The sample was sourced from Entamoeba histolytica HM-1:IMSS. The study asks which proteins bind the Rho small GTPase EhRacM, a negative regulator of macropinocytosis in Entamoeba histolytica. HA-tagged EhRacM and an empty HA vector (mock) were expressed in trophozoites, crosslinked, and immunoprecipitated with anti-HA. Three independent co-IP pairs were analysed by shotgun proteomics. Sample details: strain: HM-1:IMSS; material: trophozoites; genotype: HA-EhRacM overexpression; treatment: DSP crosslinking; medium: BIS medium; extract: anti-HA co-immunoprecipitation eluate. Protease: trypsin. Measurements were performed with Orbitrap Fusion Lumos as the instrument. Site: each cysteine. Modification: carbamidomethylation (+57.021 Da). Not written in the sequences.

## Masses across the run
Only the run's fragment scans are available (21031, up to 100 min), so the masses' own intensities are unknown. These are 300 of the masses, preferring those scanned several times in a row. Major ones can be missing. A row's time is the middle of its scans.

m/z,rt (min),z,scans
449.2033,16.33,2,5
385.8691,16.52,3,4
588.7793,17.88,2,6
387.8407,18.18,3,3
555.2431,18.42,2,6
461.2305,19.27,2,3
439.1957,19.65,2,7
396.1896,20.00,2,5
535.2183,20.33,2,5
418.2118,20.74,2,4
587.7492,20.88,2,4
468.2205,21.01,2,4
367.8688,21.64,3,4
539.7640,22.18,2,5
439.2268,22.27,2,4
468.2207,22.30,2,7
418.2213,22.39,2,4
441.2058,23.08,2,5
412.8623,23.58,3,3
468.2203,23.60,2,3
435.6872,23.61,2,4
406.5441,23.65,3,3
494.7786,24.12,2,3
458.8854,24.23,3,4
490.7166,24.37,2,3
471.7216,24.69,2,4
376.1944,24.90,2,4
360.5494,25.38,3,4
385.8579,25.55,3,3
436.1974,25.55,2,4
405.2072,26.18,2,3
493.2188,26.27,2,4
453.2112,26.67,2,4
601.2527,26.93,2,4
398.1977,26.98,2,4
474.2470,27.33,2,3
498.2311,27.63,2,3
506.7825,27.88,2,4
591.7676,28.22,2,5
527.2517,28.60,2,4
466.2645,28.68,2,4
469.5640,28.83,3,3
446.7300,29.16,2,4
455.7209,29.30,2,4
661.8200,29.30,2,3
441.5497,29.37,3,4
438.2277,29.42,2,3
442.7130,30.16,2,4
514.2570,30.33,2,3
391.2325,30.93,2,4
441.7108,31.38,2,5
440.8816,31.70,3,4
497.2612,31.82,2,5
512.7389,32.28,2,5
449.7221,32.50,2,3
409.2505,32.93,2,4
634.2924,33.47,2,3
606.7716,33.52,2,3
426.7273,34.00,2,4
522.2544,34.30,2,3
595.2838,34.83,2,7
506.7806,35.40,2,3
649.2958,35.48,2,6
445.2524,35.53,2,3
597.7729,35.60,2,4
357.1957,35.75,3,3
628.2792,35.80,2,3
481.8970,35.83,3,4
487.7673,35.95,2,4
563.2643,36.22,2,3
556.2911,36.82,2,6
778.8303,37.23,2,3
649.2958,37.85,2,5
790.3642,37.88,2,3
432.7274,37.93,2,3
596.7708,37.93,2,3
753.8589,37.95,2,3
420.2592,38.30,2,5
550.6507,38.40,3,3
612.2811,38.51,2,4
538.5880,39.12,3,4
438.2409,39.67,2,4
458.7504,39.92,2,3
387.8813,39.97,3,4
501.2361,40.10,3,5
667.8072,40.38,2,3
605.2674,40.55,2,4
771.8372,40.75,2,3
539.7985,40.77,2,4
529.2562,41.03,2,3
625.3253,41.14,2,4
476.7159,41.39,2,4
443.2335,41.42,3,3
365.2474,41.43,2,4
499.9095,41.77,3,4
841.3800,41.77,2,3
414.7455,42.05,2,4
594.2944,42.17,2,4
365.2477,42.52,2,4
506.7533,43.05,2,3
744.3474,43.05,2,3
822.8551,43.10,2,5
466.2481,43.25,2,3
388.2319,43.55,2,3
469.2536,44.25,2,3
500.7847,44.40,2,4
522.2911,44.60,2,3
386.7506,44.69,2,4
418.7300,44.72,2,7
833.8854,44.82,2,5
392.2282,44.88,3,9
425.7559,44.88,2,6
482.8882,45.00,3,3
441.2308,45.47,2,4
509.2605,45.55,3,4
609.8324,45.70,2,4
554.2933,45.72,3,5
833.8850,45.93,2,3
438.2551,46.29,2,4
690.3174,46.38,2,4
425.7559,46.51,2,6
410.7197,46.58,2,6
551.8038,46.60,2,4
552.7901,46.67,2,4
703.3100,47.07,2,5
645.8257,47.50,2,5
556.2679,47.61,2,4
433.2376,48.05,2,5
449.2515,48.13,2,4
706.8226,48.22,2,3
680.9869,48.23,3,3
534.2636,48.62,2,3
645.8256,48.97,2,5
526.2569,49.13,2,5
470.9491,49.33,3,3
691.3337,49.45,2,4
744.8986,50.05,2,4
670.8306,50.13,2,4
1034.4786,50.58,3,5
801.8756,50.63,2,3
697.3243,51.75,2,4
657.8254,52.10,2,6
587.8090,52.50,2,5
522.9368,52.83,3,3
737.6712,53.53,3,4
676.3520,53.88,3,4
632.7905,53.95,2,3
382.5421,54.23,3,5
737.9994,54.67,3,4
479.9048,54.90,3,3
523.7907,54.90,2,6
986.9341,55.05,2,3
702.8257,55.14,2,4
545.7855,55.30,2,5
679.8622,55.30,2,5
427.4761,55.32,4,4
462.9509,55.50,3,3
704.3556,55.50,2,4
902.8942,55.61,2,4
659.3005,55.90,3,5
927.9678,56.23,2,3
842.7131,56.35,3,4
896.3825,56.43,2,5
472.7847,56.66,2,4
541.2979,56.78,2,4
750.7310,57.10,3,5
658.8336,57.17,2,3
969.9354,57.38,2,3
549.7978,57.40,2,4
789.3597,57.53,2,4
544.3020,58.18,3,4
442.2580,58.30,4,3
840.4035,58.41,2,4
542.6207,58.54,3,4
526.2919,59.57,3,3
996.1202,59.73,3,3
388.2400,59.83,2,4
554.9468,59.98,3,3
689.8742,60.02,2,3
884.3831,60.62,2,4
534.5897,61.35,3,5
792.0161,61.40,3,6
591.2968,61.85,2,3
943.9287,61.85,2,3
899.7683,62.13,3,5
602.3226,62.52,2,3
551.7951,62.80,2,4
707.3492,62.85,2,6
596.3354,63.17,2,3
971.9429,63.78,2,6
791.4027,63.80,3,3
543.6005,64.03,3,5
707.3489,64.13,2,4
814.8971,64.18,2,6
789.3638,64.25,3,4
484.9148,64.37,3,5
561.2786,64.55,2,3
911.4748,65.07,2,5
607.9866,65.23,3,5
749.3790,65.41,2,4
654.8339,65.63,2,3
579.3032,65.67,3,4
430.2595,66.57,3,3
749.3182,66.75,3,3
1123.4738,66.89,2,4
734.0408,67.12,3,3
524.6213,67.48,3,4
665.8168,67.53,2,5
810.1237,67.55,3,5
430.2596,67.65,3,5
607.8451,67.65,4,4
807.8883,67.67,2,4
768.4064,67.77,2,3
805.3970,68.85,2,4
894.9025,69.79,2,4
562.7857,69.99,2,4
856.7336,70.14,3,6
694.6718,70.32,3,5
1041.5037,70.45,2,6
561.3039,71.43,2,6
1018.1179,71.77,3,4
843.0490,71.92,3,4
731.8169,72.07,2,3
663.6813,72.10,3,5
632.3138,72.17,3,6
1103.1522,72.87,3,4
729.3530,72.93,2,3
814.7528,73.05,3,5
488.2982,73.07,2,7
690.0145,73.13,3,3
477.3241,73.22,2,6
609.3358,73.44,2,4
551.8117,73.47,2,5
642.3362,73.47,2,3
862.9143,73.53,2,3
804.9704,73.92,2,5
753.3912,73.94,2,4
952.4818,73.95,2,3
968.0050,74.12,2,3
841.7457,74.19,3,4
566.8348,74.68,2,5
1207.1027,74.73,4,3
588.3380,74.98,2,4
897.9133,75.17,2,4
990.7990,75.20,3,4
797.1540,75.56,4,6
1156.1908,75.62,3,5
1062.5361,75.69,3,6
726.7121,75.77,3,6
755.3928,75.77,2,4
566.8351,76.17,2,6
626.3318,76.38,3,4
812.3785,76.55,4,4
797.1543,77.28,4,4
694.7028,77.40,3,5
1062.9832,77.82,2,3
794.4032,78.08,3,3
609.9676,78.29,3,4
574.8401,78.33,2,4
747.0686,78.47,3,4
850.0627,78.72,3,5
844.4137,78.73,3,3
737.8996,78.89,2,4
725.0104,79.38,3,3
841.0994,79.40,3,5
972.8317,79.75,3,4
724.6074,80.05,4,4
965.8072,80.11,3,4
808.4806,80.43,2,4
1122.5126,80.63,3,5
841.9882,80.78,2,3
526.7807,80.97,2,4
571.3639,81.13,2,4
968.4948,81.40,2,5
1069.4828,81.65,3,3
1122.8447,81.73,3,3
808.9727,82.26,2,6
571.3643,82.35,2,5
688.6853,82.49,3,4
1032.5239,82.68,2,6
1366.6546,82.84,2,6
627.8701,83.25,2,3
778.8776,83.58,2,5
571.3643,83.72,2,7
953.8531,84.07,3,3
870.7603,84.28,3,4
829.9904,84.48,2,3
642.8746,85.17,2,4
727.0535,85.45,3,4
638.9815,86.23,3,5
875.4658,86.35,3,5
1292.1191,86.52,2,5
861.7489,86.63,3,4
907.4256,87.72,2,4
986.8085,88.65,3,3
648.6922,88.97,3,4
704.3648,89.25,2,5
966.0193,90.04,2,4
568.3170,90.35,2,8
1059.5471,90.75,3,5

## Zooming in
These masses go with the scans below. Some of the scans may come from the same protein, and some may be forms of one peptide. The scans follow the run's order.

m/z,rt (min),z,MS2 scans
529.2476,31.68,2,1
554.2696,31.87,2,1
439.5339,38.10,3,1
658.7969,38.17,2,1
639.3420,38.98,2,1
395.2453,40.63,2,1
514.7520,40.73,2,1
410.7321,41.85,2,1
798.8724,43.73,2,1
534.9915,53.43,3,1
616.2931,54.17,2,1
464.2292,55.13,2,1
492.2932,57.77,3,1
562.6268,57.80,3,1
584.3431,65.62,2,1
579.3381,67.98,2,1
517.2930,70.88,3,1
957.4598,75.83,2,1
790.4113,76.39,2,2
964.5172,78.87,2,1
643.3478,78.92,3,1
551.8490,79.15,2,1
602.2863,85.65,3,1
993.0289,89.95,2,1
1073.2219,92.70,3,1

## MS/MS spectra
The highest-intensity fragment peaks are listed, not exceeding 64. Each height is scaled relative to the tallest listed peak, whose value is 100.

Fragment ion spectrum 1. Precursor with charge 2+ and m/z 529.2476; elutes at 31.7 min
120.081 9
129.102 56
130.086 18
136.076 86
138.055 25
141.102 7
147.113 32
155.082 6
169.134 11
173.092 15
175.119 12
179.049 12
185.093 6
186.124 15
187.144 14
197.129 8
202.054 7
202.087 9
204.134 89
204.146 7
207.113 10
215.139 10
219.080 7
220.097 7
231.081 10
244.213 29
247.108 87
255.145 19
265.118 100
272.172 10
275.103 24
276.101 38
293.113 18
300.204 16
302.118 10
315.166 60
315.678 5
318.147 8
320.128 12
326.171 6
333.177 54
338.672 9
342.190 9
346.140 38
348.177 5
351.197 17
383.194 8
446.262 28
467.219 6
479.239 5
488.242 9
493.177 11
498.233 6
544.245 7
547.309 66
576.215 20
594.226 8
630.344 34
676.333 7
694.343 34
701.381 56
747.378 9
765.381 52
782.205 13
ID: EYAM(+15.99)TIEGK (0.99)
Labelled peaks: a2 265.12, y2 204.13, Y immonium 136.08, y5 547.31, y3-H2O 315.17, y1-H2O 129.10, y7-CH4SO 701.38, y3 333.18, y7 765.38, b3-H2O 346.14, y6 694.34, y6-CH4SO 630.34, y1 147.11, y4 446.26, b2-H2O 275.10, y1-NH3 130.09, b2 293.11, y7-CH4SO^2+ 351.20, y2-H2O 186.12, int TI-CO 187.14, int AM(+15.99)T 320.13, b4-H2O 493.18, int AM(+15.99)T-H2O 302.12, int TI 215.14, y6-H2O^2+ 338.67, y7^2+ 383.19, b5-H2O 594.23, int TI-H2O 197.13, y6-H2O 676.33, int AM(+15.99) 219.08

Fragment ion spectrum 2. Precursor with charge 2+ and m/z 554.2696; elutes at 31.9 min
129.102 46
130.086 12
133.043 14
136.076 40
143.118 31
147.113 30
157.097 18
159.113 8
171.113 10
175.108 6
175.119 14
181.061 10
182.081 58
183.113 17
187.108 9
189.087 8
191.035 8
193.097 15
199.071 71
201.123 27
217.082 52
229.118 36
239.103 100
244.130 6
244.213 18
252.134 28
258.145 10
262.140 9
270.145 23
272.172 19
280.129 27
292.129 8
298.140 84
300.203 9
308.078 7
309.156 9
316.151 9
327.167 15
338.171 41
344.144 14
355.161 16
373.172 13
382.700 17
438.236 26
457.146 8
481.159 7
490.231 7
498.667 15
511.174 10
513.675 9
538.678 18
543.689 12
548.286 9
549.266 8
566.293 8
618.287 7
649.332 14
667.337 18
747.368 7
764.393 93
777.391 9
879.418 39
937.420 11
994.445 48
ID: IDDPTQYQK (0.99)
Labelled peaks: y6 764.39, y8 994.45, y1-H2O 129.10, Y immonium 136.08, y7 879.42, b2 229.12, y1 147.11, a2 201.12, y3 438.24, y5 667.34, y6^2+ 382.70, int PTQ 327.17, b3 344.14, y5-H2O 649.33, y1-NH3 130.09, y2-NH3 258.15, int PTQ-H2O 309.16, a3 316.15, y4-H2O 548.29, y4-NH3 549.27, y4 566.29, int PTQY 490.23, y6-NH3 747.37, int PTQYQ 618.29

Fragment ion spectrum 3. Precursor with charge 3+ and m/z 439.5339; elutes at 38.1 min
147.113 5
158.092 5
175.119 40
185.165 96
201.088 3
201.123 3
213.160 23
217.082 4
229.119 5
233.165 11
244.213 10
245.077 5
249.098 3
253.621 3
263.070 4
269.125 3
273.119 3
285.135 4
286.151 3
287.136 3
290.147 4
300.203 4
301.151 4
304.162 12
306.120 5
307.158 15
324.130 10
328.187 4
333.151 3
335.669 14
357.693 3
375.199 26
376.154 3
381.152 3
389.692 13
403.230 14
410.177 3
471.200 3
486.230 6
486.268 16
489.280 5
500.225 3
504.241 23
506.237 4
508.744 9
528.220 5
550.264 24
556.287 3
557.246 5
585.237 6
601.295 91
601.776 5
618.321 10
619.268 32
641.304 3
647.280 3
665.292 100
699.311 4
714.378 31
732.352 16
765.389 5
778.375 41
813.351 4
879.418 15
ID: GGGEHFIDEAER (0.99)
Labelled peaks: y1 175.12, y5 619.27, y3 375.20, y4 504.24, y6 732.35, y7 879.42, y2 304.16, int GEH 324.13, y8^2+ 508.74, b6 585.24, y4-H2O 486.23, int GEH-H2O 306.12, a6 557.25, y10^2+ 601.78, y1-NH3 158.09, b8 813.35, int GGEH 381.15, y2-NH3 287.14, y8-NH3^2+ 500.23, int GEHF 471.20, y2-H2O 286.15
Probable second peptide in the scan: VLDM(+15.99)LDR (2+, m/z 439.23): b2 213.16, y2 290.15, b3 328.19, y3 403.23, y4 550.26, y5 665.29, y6 778.38

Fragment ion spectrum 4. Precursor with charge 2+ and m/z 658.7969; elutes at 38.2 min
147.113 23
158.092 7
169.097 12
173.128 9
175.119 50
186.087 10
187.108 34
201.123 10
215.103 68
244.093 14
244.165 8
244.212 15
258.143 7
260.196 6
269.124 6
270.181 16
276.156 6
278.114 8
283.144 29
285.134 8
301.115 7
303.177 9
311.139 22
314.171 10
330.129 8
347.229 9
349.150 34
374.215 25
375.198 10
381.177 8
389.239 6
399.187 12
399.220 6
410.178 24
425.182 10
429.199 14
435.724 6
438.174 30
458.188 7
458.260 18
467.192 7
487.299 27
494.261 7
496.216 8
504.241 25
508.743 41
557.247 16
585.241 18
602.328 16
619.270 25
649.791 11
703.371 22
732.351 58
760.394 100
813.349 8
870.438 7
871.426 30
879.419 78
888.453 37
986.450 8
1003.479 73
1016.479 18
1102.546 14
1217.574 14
Same neutral mass as scan 3, at another charge and at about the same time. Recurring here: scan 3's b8, y1, y3, y4, y5, y6, y7 and y8^2+.
ID: GGGEHFIDEAER (0.99)
Labelled peaks: y7 879.42, y6 732.35, y1 175.12, y8^2+ 508.74, b5 438.17, y5 619.27, y4 504.24, a5 410.18, b6 585.24, y8 1016.48, a6 557.25, int GGE 244.09, prec-H2O^2+ 649.79, y3 375.20, int EAE 330.13, b8 813.35, b4 301.12, y1-NH3 158.09
Probable second peptide in the scan: VDVDQGTDIAQR (2+, m/z 658.83): b2 215.10, y2 303.18, b3 314.17, y3 374.22, b4 429.20, y4 487.30, y5 602.33, y6 703.37, y7 760.39, y8 888.45, y9 1003.48, y10 1102.55, y11 1217.57

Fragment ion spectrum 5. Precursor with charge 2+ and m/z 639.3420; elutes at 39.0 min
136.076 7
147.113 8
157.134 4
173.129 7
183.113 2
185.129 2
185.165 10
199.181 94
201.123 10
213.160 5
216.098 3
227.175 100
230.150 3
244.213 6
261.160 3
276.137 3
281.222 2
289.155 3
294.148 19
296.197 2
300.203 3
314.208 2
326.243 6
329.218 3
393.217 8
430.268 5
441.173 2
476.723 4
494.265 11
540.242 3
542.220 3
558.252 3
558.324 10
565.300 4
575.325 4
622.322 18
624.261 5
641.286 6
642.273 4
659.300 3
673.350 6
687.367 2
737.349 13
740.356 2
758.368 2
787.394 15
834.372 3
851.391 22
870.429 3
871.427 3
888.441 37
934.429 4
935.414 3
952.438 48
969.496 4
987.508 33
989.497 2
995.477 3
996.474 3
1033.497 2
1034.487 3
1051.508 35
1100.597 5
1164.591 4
ID: ILVTNDGATVM(+15.99)K (0.99)
Labelled peaks: b2 227.18, a2 199.18, y9 952.44, y9-CH4SO 888.44, y10 1051.51, y10-CH4SO 987.51, y8 851.39, y2 294.15, y6 622.32, y8-CH4SO 787.39, y7 737.35, y4 494.27, int VT 201.12, int LV-CO 185.17, y6-CH4SO 558.32, y1 147.11, y3 393.22, int VT-CO 173.13, y7-CH4SO 673.35, b3 326.24, int LV 213.16, y4-CH4SO 430.27, y11-CH4SO 1100.60, y11 1164.59, y9^2+ 476.72, y5 565.30, y9-H2O 934.43, int TN 216.10, y2-CH4SO 230.15, y8-NH3 834.37, y10-NH3 1034.49, y9-NH3 935.41, y3-CH4SO 329.22, y2-H2O 276.14, y10-H2O 1033.50, int VT-H2O 183.11, int LVT 314.21, int LVT-H2O 296.20

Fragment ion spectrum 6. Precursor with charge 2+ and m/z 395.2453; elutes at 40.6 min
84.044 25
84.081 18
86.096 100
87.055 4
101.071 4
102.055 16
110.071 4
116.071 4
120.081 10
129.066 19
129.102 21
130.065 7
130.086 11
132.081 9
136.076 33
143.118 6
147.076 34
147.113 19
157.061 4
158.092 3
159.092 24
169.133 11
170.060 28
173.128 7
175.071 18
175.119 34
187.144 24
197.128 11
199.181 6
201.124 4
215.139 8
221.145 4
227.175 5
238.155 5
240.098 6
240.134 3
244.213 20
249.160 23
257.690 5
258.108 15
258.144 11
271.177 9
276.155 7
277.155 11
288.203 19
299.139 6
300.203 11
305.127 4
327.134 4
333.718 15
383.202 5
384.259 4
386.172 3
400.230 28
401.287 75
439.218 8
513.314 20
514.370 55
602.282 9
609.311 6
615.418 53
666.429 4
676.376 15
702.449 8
ID: SSTIILR (0.70); or SSTLLLR (0.30)
I/L variants: identical fragment masses.
Labelled peaks (first sequence): L/I immonium 86.10, y3 401.29, y4 514.37, y5 615.42, y1 175.12, a2 147.08, int TI-CO 187.14, y2 288.20, b2 175.07, b3-H2O 258.11, int TI-H2O 197.13, y2-NH3 271.18, y6 702.45, int TI 215.14, int II-CO 199.18, y4^2+ 257.69, int II 227.18, y3-NH3 384.26, b2-H2O 157.06, y1-NH3 158.09

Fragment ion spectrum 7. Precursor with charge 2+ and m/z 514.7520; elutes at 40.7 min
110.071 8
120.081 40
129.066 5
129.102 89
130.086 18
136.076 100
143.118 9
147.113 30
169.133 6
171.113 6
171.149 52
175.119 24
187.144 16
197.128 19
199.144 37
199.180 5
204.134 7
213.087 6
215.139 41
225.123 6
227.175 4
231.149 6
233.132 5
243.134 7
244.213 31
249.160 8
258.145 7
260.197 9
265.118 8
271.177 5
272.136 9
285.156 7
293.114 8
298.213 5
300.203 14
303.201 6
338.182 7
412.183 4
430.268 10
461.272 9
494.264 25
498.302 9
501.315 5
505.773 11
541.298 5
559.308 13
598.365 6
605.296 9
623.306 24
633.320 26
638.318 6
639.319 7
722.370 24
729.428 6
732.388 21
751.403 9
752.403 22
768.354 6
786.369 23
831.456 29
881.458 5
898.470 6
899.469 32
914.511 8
ID: ELYESM(+15.99)LK (0.99)
Labelled peaks: Y immonium 136.08, y1-H2O 129.10, a2 215.14, y1 147.11, y4 494.26, y6-CH4SO 722.37, y5 623.31, y6 786.37, y1-NH3 130.09, y5-CH4SO 559.31, y4-CH4SO 430.27, y5-H2O 605.30, y2 260.20, b2 243.13, y6-H2O 768.35, b2-H2O 225.12

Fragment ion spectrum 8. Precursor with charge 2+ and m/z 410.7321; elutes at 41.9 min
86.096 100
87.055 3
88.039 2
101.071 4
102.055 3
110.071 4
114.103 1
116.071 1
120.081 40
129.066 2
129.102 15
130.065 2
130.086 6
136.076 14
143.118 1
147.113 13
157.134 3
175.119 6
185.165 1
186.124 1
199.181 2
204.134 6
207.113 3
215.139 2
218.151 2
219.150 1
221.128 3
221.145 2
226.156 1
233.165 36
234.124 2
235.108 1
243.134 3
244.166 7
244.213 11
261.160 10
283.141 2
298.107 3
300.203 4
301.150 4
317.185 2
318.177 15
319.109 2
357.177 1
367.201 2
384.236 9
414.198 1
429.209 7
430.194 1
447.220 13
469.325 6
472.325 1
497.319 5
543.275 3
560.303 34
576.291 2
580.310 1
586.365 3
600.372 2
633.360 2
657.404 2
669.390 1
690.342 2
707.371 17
ID: LFIENGK (0.95)
Labelled peaks: L/I immonium 86.10, F immonium 120.08, a2 233.17, y5 560.30, y6 707.37, y3 318.18, y1-H2O 129.10, y4 447.22, y1 147.11, b2 261.16, y4-H2O 429.21, y1-NH3 130.09, y2 204.13, y3-NH3 301.15, int IE 243.13, N immonium 87.06, y5-NH3 543.28, E immonium 102.06, int IE-CO 215.14, y6-NH3 690.34, y4-NH3 430.19, y2-H2O 186.12, int IEN 357.18, int IENG 414.20

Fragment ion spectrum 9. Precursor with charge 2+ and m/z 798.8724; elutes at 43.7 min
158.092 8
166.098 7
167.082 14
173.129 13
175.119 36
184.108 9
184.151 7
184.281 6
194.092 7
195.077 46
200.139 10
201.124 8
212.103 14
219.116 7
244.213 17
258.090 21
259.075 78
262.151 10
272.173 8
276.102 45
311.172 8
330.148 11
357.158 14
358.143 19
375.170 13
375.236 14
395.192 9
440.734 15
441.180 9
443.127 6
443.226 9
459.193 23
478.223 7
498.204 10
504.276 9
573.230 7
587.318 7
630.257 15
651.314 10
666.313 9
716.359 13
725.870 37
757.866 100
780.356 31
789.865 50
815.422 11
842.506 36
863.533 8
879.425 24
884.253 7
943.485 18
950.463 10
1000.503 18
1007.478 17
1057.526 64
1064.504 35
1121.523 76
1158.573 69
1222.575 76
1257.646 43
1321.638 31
ID: QM(+15.99)VTGGGAVEM(+15.99)EISR (0.99)
Labelled peaks: b2-NH3 259.08, y11 1121.52, y12 1222.58, y12-CH4SO 1158.57, y11-CH4SO 1057.53, prec-H2O^2+ 789.87, b2 276.10, y13-CH4SO 1257.65, y1 175.12, y10 1064.50, y13 1321.64, y6 780.36, y7 879.43, b4-NH3 459.19, b2-H2O 258.09, b3-NH3 358.14, y10-CH4SO 1000.50, y9-CH4SO 943.49, y9 1007.48, b7-NH3 630.26, y3 375.24, b2-CH4SO 212.10, b3-H2O 357.16, int VT-CO 173.13, b3 375.17, y6-CH4SO 716.36, y7-CH4SO 815.42, y8 950.46, y5 651.31, y2 262.15, y4 504.28, b3-CH4SO 311.17, int VT 201.12, y1-NH3 158.09, b6-NH3 573.23, y5-CH4SO 587.32

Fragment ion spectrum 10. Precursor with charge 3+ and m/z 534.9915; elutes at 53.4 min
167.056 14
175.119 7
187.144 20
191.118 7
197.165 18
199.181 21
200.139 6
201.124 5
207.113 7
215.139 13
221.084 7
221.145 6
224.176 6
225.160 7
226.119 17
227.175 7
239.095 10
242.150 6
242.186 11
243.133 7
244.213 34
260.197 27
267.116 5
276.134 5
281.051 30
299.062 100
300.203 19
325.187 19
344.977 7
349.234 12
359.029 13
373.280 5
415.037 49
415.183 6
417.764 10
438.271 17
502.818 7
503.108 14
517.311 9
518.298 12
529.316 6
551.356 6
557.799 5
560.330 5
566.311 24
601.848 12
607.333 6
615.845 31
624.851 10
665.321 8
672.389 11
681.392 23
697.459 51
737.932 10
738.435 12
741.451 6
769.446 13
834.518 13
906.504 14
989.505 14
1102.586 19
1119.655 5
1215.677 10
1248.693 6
ID: KLIEDGIHPQVIIK (0.99)
Labelled peaks: y6 697.46, b11^2+ 615.85, y2 260.20, b10^2+ 566.31, y12^2+ 681.39, y3^2+ 187.14, int PQV 325.19, int PQVI 438.27, b8 906.50, b7 769.45, y7 834.52, y13^2+ 13C 738.44, y6^2+ 349.23, b12^2+ 672.39, b2 242.19, y7^2+ 417.76, y13^2+ 737.93, y11^2+ 624.85, b2-NH3 225.16, y9^2+ 502.82, y11 1248.69, int PQVII 551.36, b11-NH3^2+ 607.33, b2-H2O 224.18, prec-NH3^3+ 529.32, a7 741.45, int IEDG 415.18, y10 1119.66, y10^2+ 560.33, b10-NH3^2+ 557.80, y3 373.28

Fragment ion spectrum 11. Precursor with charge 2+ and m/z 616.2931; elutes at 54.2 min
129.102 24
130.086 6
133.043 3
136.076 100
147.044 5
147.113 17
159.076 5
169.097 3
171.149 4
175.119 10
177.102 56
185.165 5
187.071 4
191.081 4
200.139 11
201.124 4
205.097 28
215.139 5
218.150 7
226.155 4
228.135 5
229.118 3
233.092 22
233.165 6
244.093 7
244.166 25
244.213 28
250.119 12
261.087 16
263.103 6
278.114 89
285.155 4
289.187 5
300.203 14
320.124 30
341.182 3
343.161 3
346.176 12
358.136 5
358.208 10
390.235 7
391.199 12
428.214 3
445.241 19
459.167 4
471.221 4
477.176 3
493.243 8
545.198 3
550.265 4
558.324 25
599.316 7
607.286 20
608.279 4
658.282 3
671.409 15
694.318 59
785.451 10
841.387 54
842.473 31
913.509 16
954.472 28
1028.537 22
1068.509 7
ID: YNLFSGCTAAK (0.99)
Labelled peaks: Y immonium 136.08, b2 278.11, y7 694.32, y8 841.39, y9 954.47, y1-H2O 129.10, y6 607.29, y1 147.11, b2-NH3 261.09, a2 250.12, b3 391.20, y2-H2O 200.14, y4 390.24, y10 1068.51, y2 218.15, y1-NH3 130.09, int NL 228.14, y3 289.19, y2-NH3 201.12, y5 550.27, C(cam) immonium 133.04
Probable second peptide in the scan: GFDAGNIISNPK (2+, m/z 616.82): b2 205.10, y2 244.17, b3 320.12, y3 358.21, y4 445.24, y5 558.32, y6 671.41, y7 785.45, y8 842.47, y9 913.51, y10 1028.54

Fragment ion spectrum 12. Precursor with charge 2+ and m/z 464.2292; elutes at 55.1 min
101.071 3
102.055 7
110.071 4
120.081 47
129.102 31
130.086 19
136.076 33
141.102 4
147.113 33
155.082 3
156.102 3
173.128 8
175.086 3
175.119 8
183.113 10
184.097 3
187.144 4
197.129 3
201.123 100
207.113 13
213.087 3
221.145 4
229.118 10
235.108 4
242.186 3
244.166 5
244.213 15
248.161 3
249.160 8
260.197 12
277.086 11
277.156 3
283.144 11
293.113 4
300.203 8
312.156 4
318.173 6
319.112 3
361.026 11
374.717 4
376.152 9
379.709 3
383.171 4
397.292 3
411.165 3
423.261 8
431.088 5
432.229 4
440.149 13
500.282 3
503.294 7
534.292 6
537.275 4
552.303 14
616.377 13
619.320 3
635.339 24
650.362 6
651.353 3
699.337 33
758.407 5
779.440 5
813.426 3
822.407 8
ID: DLM(+15.99)EYLK (0.99)
Labelled peaks: a2 201.12, Y immonium 136.08, y1 147.11, y5 699.34, y1-H2O 129.10, y5-CH4SO 635.34, y1-NH3 130.09, y4 552.30, int M(+15.99)EY 440.15, y2 260.20, int M(+15.99)E 277.09, b2 229.12, b3 376.15, y3 423.26, int YL-CO 249.16, E immonium 102.06, y4-H2O 534.29, prec-CH4SO^2+ 432.23, int EY 293.11, b3-CH4SO 312.16, y2-H2O 242.19, int YL 277.16

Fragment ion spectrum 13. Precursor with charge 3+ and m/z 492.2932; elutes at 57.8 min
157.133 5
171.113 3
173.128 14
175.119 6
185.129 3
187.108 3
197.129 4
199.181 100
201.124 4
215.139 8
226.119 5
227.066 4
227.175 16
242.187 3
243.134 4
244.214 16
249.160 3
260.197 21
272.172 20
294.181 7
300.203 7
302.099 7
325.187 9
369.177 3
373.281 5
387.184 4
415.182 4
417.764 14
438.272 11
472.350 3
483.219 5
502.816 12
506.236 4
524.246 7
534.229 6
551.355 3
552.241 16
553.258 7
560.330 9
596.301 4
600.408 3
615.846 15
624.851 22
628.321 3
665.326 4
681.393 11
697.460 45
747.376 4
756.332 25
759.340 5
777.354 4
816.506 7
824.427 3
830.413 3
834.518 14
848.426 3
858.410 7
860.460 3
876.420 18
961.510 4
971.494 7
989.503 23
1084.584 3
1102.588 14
Compared with scan 10, the neutral mass is about 128.09 Da lighter. The peaks in common include that scan's y3, y6, y7, y7^2+, y9^2+, y10^2+, y11^2+ and y12^2+.
ID: LIEDGIHPQVIIK (0.99)
Labelled peaks: a2 199.18, y6 697.46, y11^2+ 624.85, y2 260.20, b2 227.18, y11-H2O^2+ 615.85, b10 1102.59, y7 834.52, y7^2+ 417.76, y9^2+ 502.82, y12^2+ 681.39, int PQVI 438.27, int PQV 325.19, y10^2+ 560.33, int IE-CO 215.14, int EDG 302.10, int PQ 226.12, y3 373.28, int IE 243.13, int IEDG 415.18, y5 600.41, int PQVII 551.36, y2-H2O 242.19, int GI 171.11, y4 472.35, b10-H2O 1084.58

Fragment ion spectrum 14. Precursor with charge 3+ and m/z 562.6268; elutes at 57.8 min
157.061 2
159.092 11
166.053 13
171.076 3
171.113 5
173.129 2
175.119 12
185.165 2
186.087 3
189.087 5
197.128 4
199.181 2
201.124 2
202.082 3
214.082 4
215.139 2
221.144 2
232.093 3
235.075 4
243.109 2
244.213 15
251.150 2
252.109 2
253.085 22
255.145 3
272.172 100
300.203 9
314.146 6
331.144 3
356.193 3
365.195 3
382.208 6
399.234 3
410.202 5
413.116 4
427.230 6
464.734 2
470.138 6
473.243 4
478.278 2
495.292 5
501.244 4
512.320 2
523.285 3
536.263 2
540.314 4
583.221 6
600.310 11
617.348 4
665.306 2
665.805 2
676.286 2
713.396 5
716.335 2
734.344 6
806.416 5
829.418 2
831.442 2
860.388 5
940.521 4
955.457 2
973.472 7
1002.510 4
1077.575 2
ID: SGSTYLHNLIVNDPR (0.99)
Labelled peaks: y2 272.17, y1 175.12, y5 600.31, b9 973.47, b8 860.39, y6 713.40, int ST 189.09, y8 940.52, b3-H2O 214.08, y4 501.24, int ST-H2O 171.08, y2-NH3 255.15, b3 232.09, int LHN 365.20, y9 1077.58, int LH 251.15, int LHNL 478.28, int HN 252.11, b9-H2O 955.46

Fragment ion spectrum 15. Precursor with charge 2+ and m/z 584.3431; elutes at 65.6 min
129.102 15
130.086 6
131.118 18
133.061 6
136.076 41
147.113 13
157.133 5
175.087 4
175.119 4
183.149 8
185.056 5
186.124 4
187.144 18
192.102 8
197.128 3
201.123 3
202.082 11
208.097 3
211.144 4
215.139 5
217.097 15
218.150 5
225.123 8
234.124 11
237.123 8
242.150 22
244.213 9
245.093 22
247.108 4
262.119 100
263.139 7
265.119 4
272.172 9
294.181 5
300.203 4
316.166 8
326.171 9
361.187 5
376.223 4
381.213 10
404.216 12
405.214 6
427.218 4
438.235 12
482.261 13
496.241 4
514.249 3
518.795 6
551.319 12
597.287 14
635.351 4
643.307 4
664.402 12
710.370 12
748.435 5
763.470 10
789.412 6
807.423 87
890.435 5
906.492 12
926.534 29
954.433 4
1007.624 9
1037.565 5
ID: IQYVILGYAK (0.99)
Labelled peaks: Y immonium 136.08, y8 926.53, b2 242.15, y1-H2O 129.10, y1 147.11, y6 664.40, y4 438.24, y5 551.32, y7 763.47, y3 381.21, b2-NH3 225.12, y1-NH3 130.09, b3 405.21, y9-NH3 1037.57, y2 218.15, int YVI 376.22, y2-NH3 201.12
Probable second peptide in the scan: FNVPIDTSFK (2+, m/z 584.31): b2 262.12, y2 294.18, b3 361.19, y4 482.26, y5 597.29, y6 710.37, y7 807.42, y8 906.49

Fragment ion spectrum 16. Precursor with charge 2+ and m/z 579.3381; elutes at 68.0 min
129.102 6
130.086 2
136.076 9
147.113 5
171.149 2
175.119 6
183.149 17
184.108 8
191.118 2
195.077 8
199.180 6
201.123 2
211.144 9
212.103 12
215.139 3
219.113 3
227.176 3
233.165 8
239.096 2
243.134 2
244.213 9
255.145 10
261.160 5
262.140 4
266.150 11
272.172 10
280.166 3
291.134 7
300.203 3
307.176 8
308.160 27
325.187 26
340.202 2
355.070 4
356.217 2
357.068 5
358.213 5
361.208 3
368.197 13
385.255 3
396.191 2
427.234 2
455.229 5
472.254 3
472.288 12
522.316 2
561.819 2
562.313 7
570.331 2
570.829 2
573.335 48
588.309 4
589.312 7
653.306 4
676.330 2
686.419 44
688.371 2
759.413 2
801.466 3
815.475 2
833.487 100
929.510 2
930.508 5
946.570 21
ID: NPIFITSLPR (0.99)
Labelled peaks: y7 833.49, y5 573.34, y6 686.42, b3-NH3 308.16, b3 325.19, y8 946.57, int PI-CO 183.15, b2 212.10, y4 472.29, y2 272.17, y2-NH3 255.15, int PI 211.14, a2 184.11, int IF-CO 233.17, b3-H2O 307.18, b2-NH3 195.08, y1 175.12, int PIF 358.21, b4-NH3 455.23, int IF 261.16, b4 472.25, int IT 215.14, y3 385.26, y9^2+ 522.32, prec-NH3^2+ 570.83, y7-H2O 815.48, int SL 201.12, prec-H2O^2+ 570.33

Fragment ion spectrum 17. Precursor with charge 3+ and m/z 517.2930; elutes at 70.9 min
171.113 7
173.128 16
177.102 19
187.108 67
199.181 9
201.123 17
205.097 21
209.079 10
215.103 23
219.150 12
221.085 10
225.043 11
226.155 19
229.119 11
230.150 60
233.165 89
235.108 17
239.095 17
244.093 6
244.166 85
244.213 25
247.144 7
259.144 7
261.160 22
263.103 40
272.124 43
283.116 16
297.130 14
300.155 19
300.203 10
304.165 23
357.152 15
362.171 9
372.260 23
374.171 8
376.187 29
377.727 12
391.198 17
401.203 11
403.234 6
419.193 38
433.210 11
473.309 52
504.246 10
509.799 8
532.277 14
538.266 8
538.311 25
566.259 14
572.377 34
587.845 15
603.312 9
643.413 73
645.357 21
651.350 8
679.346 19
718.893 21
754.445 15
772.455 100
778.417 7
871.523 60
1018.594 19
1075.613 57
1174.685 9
ID: IFDVGFVEAVTKPK (0.99)
Labelled peaks: y7 772.46, a2 233.17, y2 244.17, y6 643.41, int DV-CO 187.11, y8 871.52, int TK 230.15, y10 1075.61, y4 473.31, int DVG 272.12, int FD 263.10, int FDVG 419.19, y5 572.38, b3 376.19, y10^2+ 538.31, int DV 215.10, int VGF 304.17, y3 372.26, b2 261.16, y12^2+ 645.36, y13^2+ 718.89, int GF 205.10, b6 679.35, int VEA 300.16, y2-H2O 226.16, y9 1018.59, int GF-CO 177.10, int FD-CO 235.11, int VT 201.12, int VT-CO 173.13, y7-H2O 754.45, y11^2+ 587.85, b5 532.28, y7-H2O^2+ 377.73, int FV-CO 219.15, int EAVT 401.20, int VE 229.12, int GFVE 433.21, y11 1174.69, int FDV 362.17, a6 651.35, y9^2+ 509.80, int AV 171.11, b7 778.42, int FV 247.14, int VGFV 403.23

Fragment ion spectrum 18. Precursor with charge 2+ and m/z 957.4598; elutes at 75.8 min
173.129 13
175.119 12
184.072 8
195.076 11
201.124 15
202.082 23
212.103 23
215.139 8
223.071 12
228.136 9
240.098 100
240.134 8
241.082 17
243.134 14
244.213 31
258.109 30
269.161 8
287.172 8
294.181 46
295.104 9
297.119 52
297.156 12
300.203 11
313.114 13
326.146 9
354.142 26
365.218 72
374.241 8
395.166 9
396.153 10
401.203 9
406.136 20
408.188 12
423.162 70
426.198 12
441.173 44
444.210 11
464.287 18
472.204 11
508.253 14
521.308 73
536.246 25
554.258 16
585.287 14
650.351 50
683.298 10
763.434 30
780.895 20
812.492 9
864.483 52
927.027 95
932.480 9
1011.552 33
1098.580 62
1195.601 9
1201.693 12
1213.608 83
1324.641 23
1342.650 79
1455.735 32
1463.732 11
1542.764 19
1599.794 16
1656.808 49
ID: EQGGSLEDSFTLEGVAFK (0.99)
Labelled peaks: b2-H2O 240.10, y11 1213.61, y12 1342.65, y5 521.31, y3 365.22, y10 1098.58, b3-H2O 297.12, y8 864.48, y6 650.35, y16 1656.81, y2 294.18, b5-H2O 441.17, y9 1011.55, y13 1455.74, y7 763.43, b2 258.11, b4-H2O 354.14, int GGS 202.08, y12-H2O 1324.64, y14 1542.76, y4 464.29, b2-NH3 241.08, y15 1599.79, b6-H2O 554.26, int SL 201.12, int LE 243.13, int SL-CO 173.13, b7-H2O 683.30, y11-H2O 1195.60, int GVA 228.14, int TLEG 401.20, int GGS-H2O 184.07, int TL 215.14

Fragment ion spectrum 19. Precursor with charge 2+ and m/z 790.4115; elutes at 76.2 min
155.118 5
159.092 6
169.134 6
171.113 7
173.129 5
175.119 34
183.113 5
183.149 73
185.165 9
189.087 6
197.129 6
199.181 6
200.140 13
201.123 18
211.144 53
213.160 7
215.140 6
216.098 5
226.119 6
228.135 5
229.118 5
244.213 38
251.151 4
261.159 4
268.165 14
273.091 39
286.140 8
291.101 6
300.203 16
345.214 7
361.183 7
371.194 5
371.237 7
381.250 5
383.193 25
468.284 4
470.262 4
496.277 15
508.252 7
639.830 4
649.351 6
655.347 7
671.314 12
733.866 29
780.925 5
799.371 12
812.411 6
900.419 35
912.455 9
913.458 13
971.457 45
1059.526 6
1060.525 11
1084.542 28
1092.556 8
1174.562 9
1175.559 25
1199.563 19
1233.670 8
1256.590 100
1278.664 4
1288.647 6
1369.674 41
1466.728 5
ID: LPIGDLATQYFADR (0.99)
Labelled peaks: y11 1256.59, a2 183.15, b2 211.14, y8 971.46, y12 1369.67, y7 900.42, y1 175.12, y13^2+ 733.87, y9 1084.54, int PIGD 383.19, y10 1199.56, int DL-CO 201.12, b5 496.28, int PIG 268.17, y6 799.37, y5 671.31, int IGD 286.14, int IG 171.11, y4 508.25, y3 361.18, int DL 229.12, b4 381.25, y13 1466.73, a5 468.28

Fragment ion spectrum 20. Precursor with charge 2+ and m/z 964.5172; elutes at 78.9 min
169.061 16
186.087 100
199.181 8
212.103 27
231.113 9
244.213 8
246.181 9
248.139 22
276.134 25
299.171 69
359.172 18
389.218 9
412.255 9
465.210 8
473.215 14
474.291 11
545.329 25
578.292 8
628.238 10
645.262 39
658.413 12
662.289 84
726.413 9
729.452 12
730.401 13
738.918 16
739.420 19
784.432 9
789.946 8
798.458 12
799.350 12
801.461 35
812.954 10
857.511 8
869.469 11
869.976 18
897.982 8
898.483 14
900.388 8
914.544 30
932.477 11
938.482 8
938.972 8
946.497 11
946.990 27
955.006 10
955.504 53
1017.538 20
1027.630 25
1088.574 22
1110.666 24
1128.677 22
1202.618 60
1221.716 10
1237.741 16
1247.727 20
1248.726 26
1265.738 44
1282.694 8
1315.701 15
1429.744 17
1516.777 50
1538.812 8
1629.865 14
ID: GQIISNINACQAIADIVK (0.99)
Labelled peaks: b2 186.09, b3 299.17, y11 1202.62, prec-H2O^2+ 955.50, y14 1516.78, y5 545.33, y10 1088.57, y9 1017.54, y13 1429.74, b2-NH3 169.06, y12 1315.70, int CQAI 473.22, y15 1629.87, y7 729.45, y6 658.41, y4 474.29, b7 726.41, y2 246.18, b4 412.26, y8 857.51

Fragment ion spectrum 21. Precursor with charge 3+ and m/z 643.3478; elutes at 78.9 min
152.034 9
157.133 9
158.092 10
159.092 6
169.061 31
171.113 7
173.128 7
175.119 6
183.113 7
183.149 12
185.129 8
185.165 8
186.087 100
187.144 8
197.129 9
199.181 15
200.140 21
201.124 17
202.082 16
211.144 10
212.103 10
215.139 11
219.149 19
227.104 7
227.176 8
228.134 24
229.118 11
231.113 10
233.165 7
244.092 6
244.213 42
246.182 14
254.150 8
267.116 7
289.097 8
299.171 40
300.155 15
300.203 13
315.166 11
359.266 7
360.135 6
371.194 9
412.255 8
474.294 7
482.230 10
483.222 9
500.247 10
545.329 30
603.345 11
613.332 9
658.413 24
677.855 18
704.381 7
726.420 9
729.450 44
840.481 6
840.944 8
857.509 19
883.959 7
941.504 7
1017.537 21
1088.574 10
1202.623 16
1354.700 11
Same neutral mass as scan 20, in a different charge state and at about the same time. Shared peaks include that scan's y4, y5, y6, y7, y8, y9, y10 and y11.
ID: GQIISNINACQAIADIVK (0.99)
Labelled peaks: b2 186.09, y7 729.45, b3 299.17, b2-NH3 169.06, y5 545.33, int NI 228.13, y6 658.41, y9 1017.54, int NI-CO 200.14, y8 857.51, int IS 201.12, int SN 202.08, y11 1202.62, int IAD 300.16, int II-CO 199.18, y2 246.18, int DI 229.12, int ISN 315.17, a2 158.09, y10 1088.57, int AI-CO 157.13, b7 726.42, int AIAD 371.19, b6 613.33, int CQ 289.10, int AI 185.13, b4 412.26, int II 227.18, y3 359.27, int IS-CO 173.13, int IS-H2O 183.11, y4 474.29, int ACQ 360.14, y8-NH3 840.48

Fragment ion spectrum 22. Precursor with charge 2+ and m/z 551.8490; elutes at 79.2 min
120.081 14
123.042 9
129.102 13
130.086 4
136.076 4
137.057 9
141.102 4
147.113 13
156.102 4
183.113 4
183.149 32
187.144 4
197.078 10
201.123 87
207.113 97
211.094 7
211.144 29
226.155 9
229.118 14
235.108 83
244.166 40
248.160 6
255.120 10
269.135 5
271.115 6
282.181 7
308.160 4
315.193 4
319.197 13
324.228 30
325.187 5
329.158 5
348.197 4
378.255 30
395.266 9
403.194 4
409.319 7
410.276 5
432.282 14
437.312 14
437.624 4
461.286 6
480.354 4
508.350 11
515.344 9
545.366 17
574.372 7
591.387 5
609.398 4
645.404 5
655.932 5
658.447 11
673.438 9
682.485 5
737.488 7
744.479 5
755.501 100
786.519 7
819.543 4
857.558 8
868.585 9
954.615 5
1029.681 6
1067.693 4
ID: SFIPLLIATK (0.99)
Labelled peaks: y7 755.50, a2 207.11, b2 235.11, int IP-CO 183.15, int IPL 324.23, y7^2+ 378.26, int IP 211.14, y5 545.37, F immonium 120.08, y4 432.28, int IPLL 437.31, y3 319.20, y1-H2O 129.10, y1 147.11, y6 658.45, int PLLIA 508.35, y8 868.59, y7-H2O 737.49, y2 248.16, int PLLIAT 609.40, y1-NH3 130.09

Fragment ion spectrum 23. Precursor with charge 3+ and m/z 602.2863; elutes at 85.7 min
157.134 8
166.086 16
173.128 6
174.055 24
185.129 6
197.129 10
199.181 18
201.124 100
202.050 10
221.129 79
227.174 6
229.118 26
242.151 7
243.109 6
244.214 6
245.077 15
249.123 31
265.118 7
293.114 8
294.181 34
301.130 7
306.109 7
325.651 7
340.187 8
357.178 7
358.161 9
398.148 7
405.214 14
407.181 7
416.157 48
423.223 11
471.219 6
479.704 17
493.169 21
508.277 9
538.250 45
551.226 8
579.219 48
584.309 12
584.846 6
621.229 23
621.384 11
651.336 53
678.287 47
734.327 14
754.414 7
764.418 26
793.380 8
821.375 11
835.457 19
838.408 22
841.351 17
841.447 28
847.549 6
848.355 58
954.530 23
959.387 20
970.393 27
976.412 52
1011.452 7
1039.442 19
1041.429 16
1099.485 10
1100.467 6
ID: DYHYVYEALIDEFK (0.99)
Labelled peaks: y5 651.34, b4 579.22, b3 416.16, b5 678.29, y4 538.25, y2 294.18, b7 970.39, y6 764.42, y7 835.46, b6 841.35, b8 1041.43, y3-H2O 405.21, y3 423.22, int IDE 358.16, a4 551.23, b3-H2O 398.15
Probable second peptide in the scan: TFLSFVDFVK (2+, m/z 601.83): b2 249.12, y4 508.28, y6 754.41, y7 841.45, y8 954.53

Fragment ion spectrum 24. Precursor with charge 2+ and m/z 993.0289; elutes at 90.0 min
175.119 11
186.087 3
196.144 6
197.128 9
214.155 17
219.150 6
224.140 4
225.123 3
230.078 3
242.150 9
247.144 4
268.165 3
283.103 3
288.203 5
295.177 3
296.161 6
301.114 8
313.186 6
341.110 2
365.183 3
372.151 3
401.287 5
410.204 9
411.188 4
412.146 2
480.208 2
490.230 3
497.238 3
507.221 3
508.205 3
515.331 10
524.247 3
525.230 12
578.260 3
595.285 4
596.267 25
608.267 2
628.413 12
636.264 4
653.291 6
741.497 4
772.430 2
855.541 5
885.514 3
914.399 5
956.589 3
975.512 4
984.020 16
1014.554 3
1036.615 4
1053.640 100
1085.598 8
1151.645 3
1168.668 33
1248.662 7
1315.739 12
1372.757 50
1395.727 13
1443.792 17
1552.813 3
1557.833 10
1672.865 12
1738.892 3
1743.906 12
ID: QLADNAGFDPTNILNLLR (0.99)
Labelled peaks: y9 1053.64, y12 1372.76, y10 1168.67, b6-NH3 596.27, a2 214.16, y13 1443.79, prec-H2O^2+ 984.02, y16 1743.91, y15 1672.87, b5-NH3 525.23, y5 628.41, y11 1315.74, y1 175.12, y14 1557.83, y4 515.33, b2 242.15, b4-H2O 410.20, int ADN 301.11, b3 313.19, b7-NH3 653.29, b3-NH3 296.16, y7 855.54, b9-H2O 914.40, y2 288.20, y3 401.29, b2-H2O 224.14, y9-NH3 1036.62, y6 741.50, b6-H2O 595.29, b4-NH3 411.19, b2-NH3 225.12, b3-H2O 295.18, int DN 230.08, y10-NH3 1151.65, b5-H2O 524.25, int ADNA 372.15, int NA 186.09, y8 956.59
Probable second peptide in the scan: FVADGVFYAELNELLQR (2+, m/z 992.52): b2 247.14, b5 490.23, y6 772.43, y7 885.51, y8 1014.55, y9 1085.60, y10 1248.66, y11 1395.73

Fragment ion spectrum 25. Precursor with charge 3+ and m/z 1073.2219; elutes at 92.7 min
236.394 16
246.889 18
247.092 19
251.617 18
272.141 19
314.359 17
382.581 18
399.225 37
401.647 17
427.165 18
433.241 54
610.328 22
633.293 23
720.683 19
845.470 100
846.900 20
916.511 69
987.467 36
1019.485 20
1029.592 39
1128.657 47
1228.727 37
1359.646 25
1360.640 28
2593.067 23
ID: ALVDIAM(+15.99)AQDSEVGDGTTTVVVLAGELLSQAK (0.60)
Labelled peaks: y8 845.47, y9 916.51, y4 433.24, y11 1128.66, y10 1029.59, b4 399.23, b13 13C 1360.64, b13 1359.65

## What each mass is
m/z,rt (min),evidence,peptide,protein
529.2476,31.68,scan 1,EYAM(+15.99)TIEGK,T-complex protein 1 subunit eta (C4M759)
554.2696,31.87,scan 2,IDDPTQYQK,T-complex protein 1 subunit eta (C4M759)
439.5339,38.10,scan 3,GGGEHFIDEAER,T-complex protein 1 subunit eta (C4M759)
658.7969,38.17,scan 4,GGGEHFIDEAER,T-complex protein 1 subunit eta (C4M759)
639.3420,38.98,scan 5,ILVTNDGATVM(+15.99)K,T-complex protein 1 subunit eta (C4M759)
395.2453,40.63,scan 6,SSTIILR (I or L uncertain),T-complex protein 1 subunit eta (C4M759)
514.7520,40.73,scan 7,ELYESM(+15.99)LK,Sulfotransferase (C4M5Z1)
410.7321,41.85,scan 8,LFIENGK,T-complex protein 1 subunit eta (C4M759)
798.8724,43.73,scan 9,QM(+15.99)VTGGGAVEM(+15.99)EISR,T-complex protein 1 subunit eta (C4M759)
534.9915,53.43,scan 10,KLIEDGIHPQVIIK,T-complex protein 1 subunit eta (C4M759)
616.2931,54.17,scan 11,YNLFSGCTAAK,T-complex protein 1 subunit eta (C4M759)
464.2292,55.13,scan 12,DLM(+15.99)EYLK,T-complex protein 1 subunit eta (C4M759)
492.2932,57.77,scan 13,LIEDGIHPQVIIK,T-complex protein 1 subunit eta (C4M759)
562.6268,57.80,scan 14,SGSTYLHNLIVNDPR,Sulfotransferase (C4M5Z1)
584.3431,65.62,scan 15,IQYVILGYAK,T-complex protein 1 subunit eta (C4M759)
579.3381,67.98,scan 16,NPIFITSLPR,Sulfotransferase (C4M5Z1)
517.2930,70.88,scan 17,IFDVGFVEAVTKPK,Sulfotransferase (C4M5Z1)
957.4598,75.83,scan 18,EQGGSLEDSFTLEGVAFK,T-complex protein 1 subunit eta (C4M759)
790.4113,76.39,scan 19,LPIGDLATQYFADR,T-complex protein 1 subunit eta (C4M759)
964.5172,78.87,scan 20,GQIISNINACQAIADIVK,T-complex protein 1 subunit eta (C4M759)
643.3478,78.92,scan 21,GQIISNINACQAIADIVK,T-complex protein 1 subunit eta (C4M759)
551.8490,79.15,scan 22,SFIPLLIATK,Sulfotransferase (C4M5Z1)
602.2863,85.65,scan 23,DYHYVYEALIDEFK,Sulfotransferase (C4M5Z1)
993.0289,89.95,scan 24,QLADNAGFDPTNILNLLR,T-complex protein 1 subunit eta (C4M759)
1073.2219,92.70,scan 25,ALVDIAM(+15.99)AQDSEVGDGTTTVVVLAGELLSQAK (uncertain),"T-complex protein 1 subunit eta (C4M759), if the peptide is right"

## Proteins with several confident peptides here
- Scans 1, 2, 3, 4, 5, 6, 8, 9, 10, 11, 12, 13, 15, 18, 19, 20, 21 and 24: 16 peptides of T-complex protein 1 subunit eta (EHI_083260, C4M759). These scans cover residues 23-40, 51-69, 112-125, 149-155, 199-216, 256-264, 292-305, 343-372, 389-403, 407-425 and 433-450 of its 513 residues. Scan 25 may belong here too.
- Scans 7, 14, 16, 17, 22 and 23: 6 peptides of Sulfotransferase (EHI_181190, C4M5Z1). These scans cover residues 59-66, 130-154, 240-253, 308-317 and 365-378 of its 452 residues.